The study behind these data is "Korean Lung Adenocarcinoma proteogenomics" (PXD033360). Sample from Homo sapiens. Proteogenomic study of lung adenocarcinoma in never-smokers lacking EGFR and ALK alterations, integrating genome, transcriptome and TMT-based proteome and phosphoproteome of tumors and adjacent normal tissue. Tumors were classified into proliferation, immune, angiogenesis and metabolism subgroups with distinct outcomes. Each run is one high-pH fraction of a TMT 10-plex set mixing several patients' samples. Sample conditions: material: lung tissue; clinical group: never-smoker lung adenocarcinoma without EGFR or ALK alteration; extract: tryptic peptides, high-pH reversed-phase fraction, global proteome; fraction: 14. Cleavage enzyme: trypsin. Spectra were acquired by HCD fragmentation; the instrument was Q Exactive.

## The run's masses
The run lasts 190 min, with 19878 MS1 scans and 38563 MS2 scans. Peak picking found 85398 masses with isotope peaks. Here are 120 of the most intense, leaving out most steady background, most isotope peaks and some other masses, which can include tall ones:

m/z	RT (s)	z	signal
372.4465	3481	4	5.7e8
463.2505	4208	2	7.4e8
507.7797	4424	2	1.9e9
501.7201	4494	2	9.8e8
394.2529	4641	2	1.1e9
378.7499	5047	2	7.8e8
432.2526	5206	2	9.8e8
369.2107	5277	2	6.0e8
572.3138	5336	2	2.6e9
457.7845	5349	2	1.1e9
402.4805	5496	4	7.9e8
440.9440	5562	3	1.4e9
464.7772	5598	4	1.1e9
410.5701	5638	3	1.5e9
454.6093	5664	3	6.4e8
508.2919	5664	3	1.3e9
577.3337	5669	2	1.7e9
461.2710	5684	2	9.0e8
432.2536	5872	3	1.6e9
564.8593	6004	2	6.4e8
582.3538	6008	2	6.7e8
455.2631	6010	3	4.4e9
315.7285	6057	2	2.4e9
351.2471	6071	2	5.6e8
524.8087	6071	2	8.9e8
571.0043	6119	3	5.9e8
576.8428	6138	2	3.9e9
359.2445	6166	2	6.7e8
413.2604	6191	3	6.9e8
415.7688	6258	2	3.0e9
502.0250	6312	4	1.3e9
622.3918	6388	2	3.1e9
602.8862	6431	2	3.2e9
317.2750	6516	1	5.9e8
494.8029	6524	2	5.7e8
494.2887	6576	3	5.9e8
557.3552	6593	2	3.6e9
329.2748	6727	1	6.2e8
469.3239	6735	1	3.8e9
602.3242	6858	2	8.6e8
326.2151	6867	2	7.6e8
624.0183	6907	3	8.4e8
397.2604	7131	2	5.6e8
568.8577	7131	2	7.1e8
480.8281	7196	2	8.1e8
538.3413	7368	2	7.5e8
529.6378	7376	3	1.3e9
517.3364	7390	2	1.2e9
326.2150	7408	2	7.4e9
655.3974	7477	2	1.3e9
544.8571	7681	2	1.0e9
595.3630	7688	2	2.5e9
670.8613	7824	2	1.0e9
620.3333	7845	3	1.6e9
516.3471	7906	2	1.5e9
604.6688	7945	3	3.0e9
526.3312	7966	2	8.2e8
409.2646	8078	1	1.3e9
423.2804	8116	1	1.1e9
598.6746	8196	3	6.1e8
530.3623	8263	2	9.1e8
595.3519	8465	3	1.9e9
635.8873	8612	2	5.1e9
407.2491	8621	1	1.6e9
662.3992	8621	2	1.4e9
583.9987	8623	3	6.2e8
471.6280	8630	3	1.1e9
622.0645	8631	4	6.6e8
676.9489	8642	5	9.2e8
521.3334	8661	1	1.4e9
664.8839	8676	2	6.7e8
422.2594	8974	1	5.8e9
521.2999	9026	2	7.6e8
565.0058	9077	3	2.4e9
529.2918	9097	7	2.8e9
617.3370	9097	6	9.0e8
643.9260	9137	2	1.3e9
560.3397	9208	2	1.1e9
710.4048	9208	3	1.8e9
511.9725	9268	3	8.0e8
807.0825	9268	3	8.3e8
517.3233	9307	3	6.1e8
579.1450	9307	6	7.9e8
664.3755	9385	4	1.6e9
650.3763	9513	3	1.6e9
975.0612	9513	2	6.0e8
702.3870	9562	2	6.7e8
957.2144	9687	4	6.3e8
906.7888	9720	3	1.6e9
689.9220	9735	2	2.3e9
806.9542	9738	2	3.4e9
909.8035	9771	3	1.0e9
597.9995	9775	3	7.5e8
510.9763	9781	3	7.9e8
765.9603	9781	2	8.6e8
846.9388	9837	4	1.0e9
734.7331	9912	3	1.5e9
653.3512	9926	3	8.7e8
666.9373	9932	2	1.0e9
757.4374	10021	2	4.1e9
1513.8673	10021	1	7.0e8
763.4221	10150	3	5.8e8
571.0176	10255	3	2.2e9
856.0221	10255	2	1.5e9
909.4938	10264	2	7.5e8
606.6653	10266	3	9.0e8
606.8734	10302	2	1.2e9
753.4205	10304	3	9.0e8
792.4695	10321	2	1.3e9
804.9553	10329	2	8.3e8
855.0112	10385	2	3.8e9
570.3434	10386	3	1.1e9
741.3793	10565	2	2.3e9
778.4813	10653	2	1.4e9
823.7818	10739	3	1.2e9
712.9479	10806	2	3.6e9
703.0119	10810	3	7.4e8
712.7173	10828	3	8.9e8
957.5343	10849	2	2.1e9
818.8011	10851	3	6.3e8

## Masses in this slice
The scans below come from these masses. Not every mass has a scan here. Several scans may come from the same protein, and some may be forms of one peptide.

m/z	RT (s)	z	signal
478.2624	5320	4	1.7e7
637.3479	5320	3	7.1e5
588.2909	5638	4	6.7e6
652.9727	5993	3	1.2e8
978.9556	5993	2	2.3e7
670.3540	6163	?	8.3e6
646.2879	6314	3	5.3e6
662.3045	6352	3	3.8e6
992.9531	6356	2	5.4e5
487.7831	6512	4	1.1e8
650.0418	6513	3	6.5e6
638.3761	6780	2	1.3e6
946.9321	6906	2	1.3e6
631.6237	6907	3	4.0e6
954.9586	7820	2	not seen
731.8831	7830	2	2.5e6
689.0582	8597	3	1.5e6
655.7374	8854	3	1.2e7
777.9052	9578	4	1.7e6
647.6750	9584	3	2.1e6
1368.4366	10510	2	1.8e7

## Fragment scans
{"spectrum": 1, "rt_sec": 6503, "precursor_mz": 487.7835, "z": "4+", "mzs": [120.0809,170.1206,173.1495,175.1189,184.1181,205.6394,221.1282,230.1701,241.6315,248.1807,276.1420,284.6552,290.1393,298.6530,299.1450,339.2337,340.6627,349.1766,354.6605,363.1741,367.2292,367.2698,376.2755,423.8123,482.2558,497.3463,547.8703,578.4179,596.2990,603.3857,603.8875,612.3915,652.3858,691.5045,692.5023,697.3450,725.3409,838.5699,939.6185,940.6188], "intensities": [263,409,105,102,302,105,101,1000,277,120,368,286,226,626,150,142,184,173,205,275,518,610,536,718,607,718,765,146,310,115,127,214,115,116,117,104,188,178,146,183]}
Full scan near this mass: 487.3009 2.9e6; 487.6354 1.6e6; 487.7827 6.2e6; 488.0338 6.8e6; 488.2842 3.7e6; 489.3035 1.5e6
Matches:
#1 (tmt)-HDNEETFLK(tmt)K(tmt) (99%)
Source protein: Albumin (ALB, P02768)
Annotated peaks:
ion	m/z
y1+	376.2755
y2++	367.2698
y3++	423.8123
y4++	497.3463
y5++	547.8703
y6++	612.3915
b1+	367.2292
b1++	184.1181
b2+	482.2558
b2++	241.6315
b3+	596.2990
b3++	298.6530
b4+	725.3409
b4++	363.1741
y6-H2O++	603.3857
b3-NH3++	290.1393
b4-NH3++	354.6605
a1+	339.2337
a4+	697.3450
imm. F	120.0809
intact tag	230.1701
y6-H2O++ isotope	603.8875

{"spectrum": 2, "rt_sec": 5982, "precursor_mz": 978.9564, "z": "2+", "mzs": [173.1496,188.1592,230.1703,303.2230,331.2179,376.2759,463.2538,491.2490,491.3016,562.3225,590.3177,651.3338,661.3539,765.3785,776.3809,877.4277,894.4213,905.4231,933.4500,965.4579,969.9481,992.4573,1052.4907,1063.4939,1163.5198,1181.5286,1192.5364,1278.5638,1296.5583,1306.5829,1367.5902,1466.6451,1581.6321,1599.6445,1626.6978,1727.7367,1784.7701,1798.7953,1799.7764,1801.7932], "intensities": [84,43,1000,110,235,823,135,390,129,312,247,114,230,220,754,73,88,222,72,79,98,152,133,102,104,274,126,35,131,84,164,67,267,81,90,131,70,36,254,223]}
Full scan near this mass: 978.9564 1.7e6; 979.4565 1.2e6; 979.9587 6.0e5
Matches:
#1 (tmt)-TC(cam)VADESAENC(cam)DK(tmt) (99%)
Source protein: Albumin (ALB, P02768)
Annotated peaks:
ion	m/z
y1+	376.2759
y2+	491.3016
y3+	651.3338
y4+	765.3785
y5+	894.4213
y6+	965.4579
y7+	1052.4907
y8+	1181.5286
y9+	1296.5583
y10+	1367.5902
y12+	1626.6978
b1+	331.2179
b2+	491.2490
b3+	590.3177
b4+	661.3539
b5+	776.3809
b6+	905.4231
b7+	992.4573
b8+	1063.4939
b9+	1192.5364
b10+	1306.5829
b12+	1581.6321
y8-H2O+	1163.5198
a1+	303.2230
a2+	463.2538
a3+	562.3225
a6+	877.4277
precursor-H2O++	969.9481
intact tag	230.1703

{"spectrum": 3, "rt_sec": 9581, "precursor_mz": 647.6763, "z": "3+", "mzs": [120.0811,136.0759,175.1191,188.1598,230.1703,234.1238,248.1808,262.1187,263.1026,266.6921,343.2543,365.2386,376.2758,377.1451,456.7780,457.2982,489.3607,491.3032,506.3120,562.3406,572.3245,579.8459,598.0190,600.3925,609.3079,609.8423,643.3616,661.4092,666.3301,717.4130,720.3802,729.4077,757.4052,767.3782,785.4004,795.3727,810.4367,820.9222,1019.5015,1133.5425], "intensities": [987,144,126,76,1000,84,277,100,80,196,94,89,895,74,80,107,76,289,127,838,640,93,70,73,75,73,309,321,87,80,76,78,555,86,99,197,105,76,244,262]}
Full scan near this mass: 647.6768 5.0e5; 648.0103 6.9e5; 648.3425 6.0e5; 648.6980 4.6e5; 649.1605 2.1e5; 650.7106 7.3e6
Matches:
#1 (tmt)-LNDANFDNFVADK(tmt) (99%)
Source protein: Protein disulfide-isomerase A4 (PDIA4, P13667)
Annotated peaks:
ion	m/z
y1+	376.2758
y2+	491.3032
y3+	562.3406
y4+	661.4092
b1+	343.2543
b2+	457.2982
b3+	572.3245
b4+	643.3616
b5+	757.4052
b7+	1019.5015
b8+	1133.5425
a5+	729.4077
int. NF-CO	234.1238
int. NF	262.1187
int. FD	263.1026
int. NFD	377.1451
imm. F	120.0811
intact tag	230.1703

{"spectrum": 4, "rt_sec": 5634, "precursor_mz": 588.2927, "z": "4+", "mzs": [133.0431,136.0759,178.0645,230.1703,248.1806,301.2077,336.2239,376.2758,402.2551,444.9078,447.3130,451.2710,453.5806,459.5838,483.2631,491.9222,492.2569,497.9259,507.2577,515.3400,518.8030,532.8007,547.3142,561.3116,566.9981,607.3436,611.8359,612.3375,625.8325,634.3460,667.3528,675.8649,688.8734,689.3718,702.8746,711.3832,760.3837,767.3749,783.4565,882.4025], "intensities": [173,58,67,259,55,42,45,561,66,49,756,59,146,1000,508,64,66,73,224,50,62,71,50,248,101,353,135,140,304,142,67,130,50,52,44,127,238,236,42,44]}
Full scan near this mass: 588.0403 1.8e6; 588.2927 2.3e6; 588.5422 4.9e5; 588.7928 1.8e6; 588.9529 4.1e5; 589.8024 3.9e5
Matches:
#1 (tmt)-ATLRETYGEM(ox)ADC(cam)C(cam)AK(tmt) (90%)
Source protein: Albumin (ALB, P02768)
Annotated peaks:
ion	m/z
y1+	376.2758
y2+	447.3130
y3+	607.3436
y4+	767.3749
y5+	882.4025
b1+	301.2077
b2+	402.2551
b3+	515.3400
b4++	336.2239
b6++	451.2710
b7++	532.8007
b8++	561.3116
b9++	625.8325
b5-NH3+	783.4565
imm. C(cam)	133.0431
imm. Y	136.0759
intact tag	230.1703

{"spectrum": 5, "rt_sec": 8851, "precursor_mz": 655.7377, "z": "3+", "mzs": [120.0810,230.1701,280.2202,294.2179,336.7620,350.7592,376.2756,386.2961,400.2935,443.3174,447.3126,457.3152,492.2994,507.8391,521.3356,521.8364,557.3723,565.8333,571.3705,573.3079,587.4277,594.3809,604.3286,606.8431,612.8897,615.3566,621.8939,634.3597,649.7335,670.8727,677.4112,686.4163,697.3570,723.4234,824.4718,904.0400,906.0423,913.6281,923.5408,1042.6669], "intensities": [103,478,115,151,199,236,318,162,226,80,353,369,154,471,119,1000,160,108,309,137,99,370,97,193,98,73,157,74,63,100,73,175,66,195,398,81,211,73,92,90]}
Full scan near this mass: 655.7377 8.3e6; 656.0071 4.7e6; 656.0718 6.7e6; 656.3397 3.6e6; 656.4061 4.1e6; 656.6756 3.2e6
Matches:
#1 (tmt)-K(tmt)LVNEVTEFAK(tmt) (99%)
Source protein: Albumin (ALB, P02768)
Annotated peaks:
ion	m/z
y1+	376.2756
y2+	447.3126
y3+	594.3809
y4+	723.4234
y5+	824.4718
y6+	923.5408
b1+	587.4277
b1++	294.2179
b2++	350.7592
b3++	400.2935
b4+	913.6281
b4++	457.3152
b5+	1042.6669
b5++	521.8364
b6++	571.3705
b7++	621.8939
b8++	686.4163
b7-H2O++	612.8897
b8-H2O++	677.4112
precursor-H2O+++	649.7335
imm. F	120.0810
intact tag	230.1701

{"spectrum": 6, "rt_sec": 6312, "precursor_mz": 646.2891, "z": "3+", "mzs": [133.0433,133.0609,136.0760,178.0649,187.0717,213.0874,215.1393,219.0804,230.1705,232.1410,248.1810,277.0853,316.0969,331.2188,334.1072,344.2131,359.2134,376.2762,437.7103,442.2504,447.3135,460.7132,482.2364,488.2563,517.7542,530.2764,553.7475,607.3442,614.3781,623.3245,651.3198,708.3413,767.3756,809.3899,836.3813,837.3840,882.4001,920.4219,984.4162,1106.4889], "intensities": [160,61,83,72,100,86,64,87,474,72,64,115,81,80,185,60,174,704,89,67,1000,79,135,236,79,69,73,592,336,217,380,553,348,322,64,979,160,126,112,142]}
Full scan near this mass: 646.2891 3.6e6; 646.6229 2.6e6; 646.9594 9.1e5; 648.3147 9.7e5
Against scan 4, this peptide measures about 413.30 Da lighter. Shared peaks include scan 4's y1+, y2+, y3+, y4+ and y5+.
Matches:
#1 (tmt)-ET(fo)YGEM(ox)ADC(cam)C(cam)AK(tmt) (90%)
Source protein: Albumin (ALB, P02768)
Annotated peaks:
ion	m/z
y1+	376.2762
y2+	447.3135
y3+	607.3442
y4+	767.3756
y5+	882.4001
b1+	359.2134
b2+	488.2563
b3+	651.3198
b4+	708.3413
b5+	837.3840
b6+	984.4162
b6-CH4SO+	920.4219
b8-CH4SO+	1106.4889
a1+	331.2188
a3+	623.3245
a5+	809.3899
int. GE	187.0717
int. M(ox)A	219.0804
int. EM(ox)	277.0853
int. GEM(ox)-H2O	316.0969
int. GEM(ox)	334.1072
imm. C(cam)	133.0433
imm. Y	136.0760
intact tag	230.1705

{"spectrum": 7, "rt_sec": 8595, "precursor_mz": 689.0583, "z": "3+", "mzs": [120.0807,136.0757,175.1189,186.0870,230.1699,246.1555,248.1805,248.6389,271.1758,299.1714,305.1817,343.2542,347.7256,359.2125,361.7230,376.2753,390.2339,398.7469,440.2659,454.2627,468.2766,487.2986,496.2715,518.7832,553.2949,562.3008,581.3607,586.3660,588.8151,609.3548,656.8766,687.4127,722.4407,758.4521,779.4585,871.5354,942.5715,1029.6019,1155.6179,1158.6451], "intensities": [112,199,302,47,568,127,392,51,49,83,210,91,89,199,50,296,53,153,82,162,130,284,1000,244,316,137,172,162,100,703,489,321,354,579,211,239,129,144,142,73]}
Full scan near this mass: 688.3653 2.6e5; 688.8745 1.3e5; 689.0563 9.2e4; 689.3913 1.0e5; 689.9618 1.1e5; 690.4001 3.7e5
Matches:
#1 (tmt)-EHIIGQESAIATVGAAIR (99%)
Source protein: Mitochondrial disaggregase (CLPB, Q9H078)
Annotated peaks:
ion	m/z
y1+	175.1189
y5+	487.2986
y6+	586.3660
y7+	687.4127
y8+	758.4521
y9+	871.5354
y10+	942.5715
y11+	1029.6019
y12+	1158.6451
b1+	359.2125
b2+	496.2715
b2++	248.6389
b3+	609.3548
b3++	305.1817
b4+	722.4407
b4++	361.7230
b5+	779.4585
b5++	390.2339
b6++	454.2627
b7++	518.7832
b8++	562.3008
y2-NH3+	271.1758
b8-H2O++	553.2949
b9-H2O++	588.8151
a2+	468.2766
a3+	581.3607
int. GQ	186.0870
int. IGQ	299.1714
intact tag	230.1699

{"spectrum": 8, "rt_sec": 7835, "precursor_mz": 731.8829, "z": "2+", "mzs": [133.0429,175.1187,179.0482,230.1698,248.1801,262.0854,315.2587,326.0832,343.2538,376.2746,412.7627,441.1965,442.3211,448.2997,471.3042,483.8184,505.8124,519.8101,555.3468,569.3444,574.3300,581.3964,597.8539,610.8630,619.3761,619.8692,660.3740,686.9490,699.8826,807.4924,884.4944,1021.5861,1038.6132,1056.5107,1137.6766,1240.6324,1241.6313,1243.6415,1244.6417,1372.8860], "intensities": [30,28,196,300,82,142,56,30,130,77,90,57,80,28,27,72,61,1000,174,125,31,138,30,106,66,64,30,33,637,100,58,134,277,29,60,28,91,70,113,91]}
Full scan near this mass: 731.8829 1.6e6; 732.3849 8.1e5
Matches:
#1 (tmt)-LVRPEVDVM(ox)C(cam) (99%)
Source protein: Albumin (ALB, P02768)
Annotated peaks:
ion	m/z
y1+	179.0482
y2+	326.0832
b1+	343.2538
b2+	442.3211
b5++	412.7627
b7+	1038.6132
b7++	519.8101
b8+	1137.6766
b8++	569.3444
y2-CH4SO+	262.0854
y9-CH4SO+	1056.5107
b3-NH3+	581.3964
b5-NH3+	807.4924
b7-NH3+	1021.5861
a1+	315.2587
precursor-CH4SO++	699.8826
int. PEVD	441.1965
imm. C(cam)	133.0429
intact tag	230.1698

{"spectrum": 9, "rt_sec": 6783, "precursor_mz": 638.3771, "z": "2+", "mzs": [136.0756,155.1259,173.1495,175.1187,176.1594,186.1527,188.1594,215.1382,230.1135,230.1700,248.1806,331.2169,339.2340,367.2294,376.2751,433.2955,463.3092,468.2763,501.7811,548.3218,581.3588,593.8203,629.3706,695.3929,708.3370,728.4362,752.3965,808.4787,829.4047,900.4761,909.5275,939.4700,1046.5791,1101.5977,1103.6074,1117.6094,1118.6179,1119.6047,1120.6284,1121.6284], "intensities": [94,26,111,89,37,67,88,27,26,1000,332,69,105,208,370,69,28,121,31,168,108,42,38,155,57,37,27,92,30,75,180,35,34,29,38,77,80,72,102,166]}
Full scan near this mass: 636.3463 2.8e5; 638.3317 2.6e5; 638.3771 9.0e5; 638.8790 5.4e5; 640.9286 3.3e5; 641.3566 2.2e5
Matches:
#1 (tmt)-HTLFGDK(tmt) (98%)
Source protein: Albumin (ALB, P02768)
Annotated peaks:
ion	m/z
y1+	376.2751
y3+	548.3218
y4+	695.3929
y5+	808.4787
y6+	909.5275
b1+	367.2294
b2+	468.2763
b3+	581.3588
b4+	728.4362
b6+	900.4761
a1+	339.2340
precursor-H2O++	629.3706
intact tag	230.1700

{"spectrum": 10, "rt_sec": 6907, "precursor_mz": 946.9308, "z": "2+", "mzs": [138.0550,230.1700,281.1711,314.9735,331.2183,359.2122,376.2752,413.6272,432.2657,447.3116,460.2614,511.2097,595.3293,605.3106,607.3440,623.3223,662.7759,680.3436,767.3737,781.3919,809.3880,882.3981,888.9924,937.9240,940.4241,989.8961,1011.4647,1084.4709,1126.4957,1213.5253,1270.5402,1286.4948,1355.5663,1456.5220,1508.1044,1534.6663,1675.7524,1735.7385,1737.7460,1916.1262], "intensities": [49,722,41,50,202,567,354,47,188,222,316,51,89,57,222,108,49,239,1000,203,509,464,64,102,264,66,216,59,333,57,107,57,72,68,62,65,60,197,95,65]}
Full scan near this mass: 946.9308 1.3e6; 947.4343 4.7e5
Relative to scan 6, this peptide measures about 44.00 Da lighter. Shared peaks include scan 6's b1+, y1+, y2+, y3+, y4+ and y5+. Shifted by that mass: scan 6's b6+ to 940.4241.
Matches:
#1 (tmt)-ETYGEMADC(cam)C(cam)AK(tmt) (99%)
Source protein: Albumin (ALB, P02768)
Annotated peaks:
ion	m/z
y1+	376.2752
y2+	447.3116
y3+	607.3440
y4+	767.3737
y5+	882.3981
y7+	1084.4709
y8+	1213.5253
y9+	1270.5402
y11+	1534.6663
b1+	359.2122
b2+	460.2614
b3+	623.3223
b4+	680.3436
b5+	809.3880
b6+	940.4241
b7+	1011.4647
b8+	1126.4957
b3-H2O+	605.3106
a1+	331.2183
a2+	432.2657
a3+	595.3293
a5+	781.3919
precursor-H2O++	937.9240
intact tag	230.1700

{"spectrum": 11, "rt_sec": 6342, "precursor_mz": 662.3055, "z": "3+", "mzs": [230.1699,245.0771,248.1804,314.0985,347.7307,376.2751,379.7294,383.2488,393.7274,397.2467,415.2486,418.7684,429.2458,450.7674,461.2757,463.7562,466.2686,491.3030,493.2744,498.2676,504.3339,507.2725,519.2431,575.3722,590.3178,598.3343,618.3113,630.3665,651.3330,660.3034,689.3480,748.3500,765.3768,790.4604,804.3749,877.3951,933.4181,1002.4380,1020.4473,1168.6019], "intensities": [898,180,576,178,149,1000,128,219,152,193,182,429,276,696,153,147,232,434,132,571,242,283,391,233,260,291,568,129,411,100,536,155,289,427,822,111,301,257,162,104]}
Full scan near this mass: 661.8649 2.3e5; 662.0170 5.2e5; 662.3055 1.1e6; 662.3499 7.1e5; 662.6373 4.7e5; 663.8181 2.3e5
Compared with scan 2, this peptide measures about 28.00 Da heavier. Recurring here: scan 2's y1+, y2+, y3+ and y4+. Shifted by that mass: that scan's b2+ to 519.2431, b3+ to 618.3113, b4+ to 689.3480, b5+ to 804.3749, b6+ to 933.4181.
Matches:
#1 (tmt)-T(fo)C(cam)VADESAENC(cam)DK(tmt) (90%)
Source protein: Albumin (ALB, P02768)
Annotated peaks:
ion	m/z
y1+	376.2751
y2+	491.3030
y3+	651.3330
y4+	765.3768
b2+	519.2431
b3+	618.3113
b4+	689.3480
b5+	804.3749
b6+	933.4181
b7+	1020.4473
y4-NH3+	748.3500
y5-NH3+	877.3951
b7-H2O+	1002.4380
a3+	590.3178
int. DE	245.0771
intact tag	230.1699

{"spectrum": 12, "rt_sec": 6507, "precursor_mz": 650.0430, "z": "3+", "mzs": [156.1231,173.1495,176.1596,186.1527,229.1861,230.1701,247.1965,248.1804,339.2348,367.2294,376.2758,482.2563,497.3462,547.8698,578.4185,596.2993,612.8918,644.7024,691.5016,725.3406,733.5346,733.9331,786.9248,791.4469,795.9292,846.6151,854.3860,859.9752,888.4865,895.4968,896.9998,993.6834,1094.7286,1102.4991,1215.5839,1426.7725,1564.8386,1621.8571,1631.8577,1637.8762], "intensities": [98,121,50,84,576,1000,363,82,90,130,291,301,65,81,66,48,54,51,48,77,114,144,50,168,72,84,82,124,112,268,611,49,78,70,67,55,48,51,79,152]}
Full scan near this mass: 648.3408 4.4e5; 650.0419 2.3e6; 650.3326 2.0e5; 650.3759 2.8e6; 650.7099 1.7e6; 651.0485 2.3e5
The same neutral mass as scan 1, at another charge and at about the same time. The peaks in common include scan 1's b1+, b2+, b3+, b4+, y1+, y4++ and y5++.
Matches:
#1 (tmt)-HDNEETFLK(tmt)K(tmt) (99%)
Source protein: Albumin (ALB, P02768)
Annotated peaks:
ion	m/z
y1+	376.2758
y2+	733.5346
y3+	846.6151
y4+	993.6834
y4++	497.3462
y5+	1094.7286
y5++	547.8698
y8++	733.9331
y9++	791.4469
b1+	367.2294
b2+	482.2563
b3+	596.2993
b4+	725.3406
b5+	854.3860
b7+	1102.4991
b8+	1215.5839
b9++	786.9248
a1+	339.2348
intact tag	230.1701

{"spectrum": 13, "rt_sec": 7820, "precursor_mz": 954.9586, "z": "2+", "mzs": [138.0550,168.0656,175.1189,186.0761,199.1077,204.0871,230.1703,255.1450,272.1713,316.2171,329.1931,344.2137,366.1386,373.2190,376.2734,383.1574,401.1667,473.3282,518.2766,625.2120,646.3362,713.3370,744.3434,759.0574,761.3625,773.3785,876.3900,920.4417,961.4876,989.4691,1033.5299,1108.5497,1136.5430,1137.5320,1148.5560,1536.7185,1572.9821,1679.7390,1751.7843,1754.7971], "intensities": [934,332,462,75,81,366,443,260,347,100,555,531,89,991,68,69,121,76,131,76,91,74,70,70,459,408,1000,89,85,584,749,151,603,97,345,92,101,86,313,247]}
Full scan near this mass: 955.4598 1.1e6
Matches:
#1 (tmt)-NSSQDDLFPTSDTPR (99%)
Source protein: RNA polymerase II-associated protein 3 (RPAP3, Q9H6T3)
Annotated peaks:
ion	m/z
y1+	175.1189
y2+	272.1713
y3+	373.2190
y7+	773.3785
y8+	920.4417
y9+	1033.5299
y10+	1148.5560
b1+	344.2137
b3+	518.2766
b4+	646.3362
b5+	761.3625
b6+	876.3900
b7+	989.4691
b8+	1136.5430
y2-NH3+	255.1450
a1+	316.2171
a8+	1108.5497
int. PT	199.1077
int. PTSD	401.1667
intact tag	230.1703

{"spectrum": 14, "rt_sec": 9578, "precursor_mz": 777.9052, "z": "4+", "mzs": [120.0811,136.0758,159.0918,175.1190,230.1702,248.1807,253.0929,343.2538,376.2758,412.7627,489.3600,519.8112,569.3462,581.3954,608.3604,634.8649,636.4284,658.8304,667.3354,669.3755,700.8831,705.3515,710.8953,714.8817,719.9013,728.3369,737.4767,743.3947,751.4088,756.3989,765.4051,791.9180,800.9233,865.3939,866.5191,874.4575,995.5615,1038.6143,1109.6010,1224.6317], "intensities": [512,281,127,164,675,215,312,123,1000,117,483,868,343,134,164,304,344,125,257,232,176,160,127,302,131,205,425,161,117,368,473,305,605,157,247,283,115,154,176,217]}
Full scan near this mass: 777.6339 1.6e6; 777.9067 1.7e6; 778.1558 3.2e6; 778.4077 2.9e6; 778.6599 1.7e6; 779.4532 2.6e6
Relative to scan 8, this peptide measures about 1645.84 Da heavier. Recurring here: that scan's b1+, b5++, b7+, b7++ and b8++.
Matches:
#1 (tmt)-LVRPEVDVMC(cam)TAFHDNEETFLK(tmt) (99%)
Source protein: Albumin (ALB, P02768)
Annotated peaks:
ion	m/z
y1+	376.2758
y2+	489.3600
y3+	636.4284
y4+	737.4767
y5+	866.5191
y6+	995.5615
y7+	1109.6010
y8+	1224.6317
b1+	343.2538
b5++	412.7627
b7+	1038.6143
b7++	519.8112
b8++	569.3462
b9++	634.8649
b10++	714.8817
b11++	765.4051
b12++	800.9233
b13++	874.4575
b15+++	667.3354
b16+++	705.3515
b3-NH3+	581.3954
b11-H2O++	756.3989
b12-H2O++	791.9180
int. HD	253.0929
imm. F	120.0811
intact tag	230.1702

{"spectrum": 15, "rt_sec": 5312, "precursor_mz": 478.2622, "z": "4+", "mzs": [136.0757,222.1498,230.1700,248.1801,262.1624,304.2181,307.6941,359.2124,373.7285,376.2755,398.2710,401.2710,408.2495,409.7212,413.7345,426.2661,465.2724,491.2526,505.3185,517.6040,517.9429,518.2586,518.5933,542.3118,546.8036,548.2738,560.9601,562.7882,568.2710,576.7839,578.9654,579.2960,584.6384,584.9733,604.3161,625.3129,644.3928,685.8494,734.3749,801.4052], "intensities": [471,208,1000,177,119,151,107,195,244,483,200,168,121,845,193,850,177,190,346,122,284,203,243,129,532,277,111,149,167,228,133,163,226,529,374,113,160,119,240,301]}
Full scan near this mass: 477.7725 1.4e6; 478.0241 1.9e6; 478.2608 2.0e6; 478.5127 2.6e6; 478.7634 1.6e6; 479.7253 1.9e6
Matches:
#1 (tmt)-GRPYDYNGPREK(tmt) (99%)
Source protein: Protein disulfide-isomerase A4 (PDIA4, P13667)
Annotated peaks:
ion	m/z
y1+	376.2755
y2+	505.3185
y5++	408.2495
y6++	465.2724
y7++	546.8036
y8++	604.3161
y9++	685.8494
y10++	734.3749
b2++	222.1498
b5++	409.7212
b6++	491.2526
b7++	548.2738
b8++	576.7839
b9++	625.3129
y3-NH3+	644.3928
b2-NH3+	426.2661
b3-NH3++	262.1624
b5-NH3+	801.4052
b8-NH3++	568.2710
imm. Y	136.0757
intact tag	230.1700

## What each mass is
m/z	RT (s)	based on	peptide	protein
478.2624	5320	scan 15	(tmt)-GRPYDYNGPREK(tmt)	PDIA4
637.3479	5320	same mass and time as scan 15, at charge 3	(tmt)-GRPYDYNGPREK(tmt)	PDIA4
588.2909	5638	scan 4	(tmt)-ATLRETYGEM(ox)ADC(cam)C(cam)AK(tmt)	ALB
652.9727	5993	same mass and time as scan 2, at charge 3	(tmt)-TC(cam)VADESAENC(cam)DK(tmt)	ALB
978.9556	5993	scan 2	(tmt)-TC(cam)VADESAENC(cam)DK(tmt)	ALB
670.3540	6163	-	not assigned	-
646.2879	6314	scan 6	(tmt)-ET(fo)YGEM(ox)ADC(cam)C(cam)AK(tmt)	ALB
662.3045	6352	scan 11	(tmt)-T(fo)C(cam)VADESAENC(cam)DK(tmt)	ALB
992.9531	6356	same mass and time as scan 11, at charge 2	(tmt)-T(fo)C(cam)VADESAENC(cam)DK(tmt)	ALB
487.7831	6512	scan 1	(tmt)-HDNEETFLK(tmt)K(tmt)	ALB
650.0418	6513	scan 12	(tmt)-HDNEETFLK(tmt)K(tmt)	ALB
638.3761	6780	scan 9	(tmt)-HTLFGDK(tmt)	ALB
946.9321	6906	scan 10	(tmt)-ETYGEMADC(cam)C(cam)AK(tmt)	ALB
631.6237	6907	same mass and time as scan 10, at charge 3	(tmt)-ETYGEMADC(cam)C(cam)AK(tmt)	ALB
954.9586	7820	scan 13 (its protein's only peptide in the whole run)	(tmt)-NSSQDDLFPTSDTPR	RPAP3 (rests on one peptide)
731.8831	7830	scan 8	(tmt)-LVRPEVDVM(ox)C(cam)	ALB
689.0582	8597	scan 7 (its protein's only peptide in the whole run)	(tmt)-EHIIGQESAIATVGAAIR	CLPB (rests on one peptide)
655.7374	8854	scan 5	(tmt)-K(tmt)LVNEVTEFAK(tmt)	ALB
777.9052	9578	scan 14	(tmt)-LVRPEVDVMC(cam)TAFHDNEETFLK(tmt)	ALB
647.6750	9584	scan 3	(tmt)-LNDANFDNFVADK(tmt)	PDIA4
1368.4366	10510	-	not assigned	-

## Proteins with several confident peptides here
- Scans 1, 2, 4, 5, 6, 8, 9, 10, 11, 12 and 14: 8 peptides of Albumin (ALB, P02768). These scans cover residues 65-88, 91-97, 102-117 and 139-161 of its 609 residues.
- Scans 3 and 15: 2 peptides of Protein disulfide-isomerase A4 (PDIA4, P13667). These scans cover residues 67-79 and 261-272 of its 645 residues.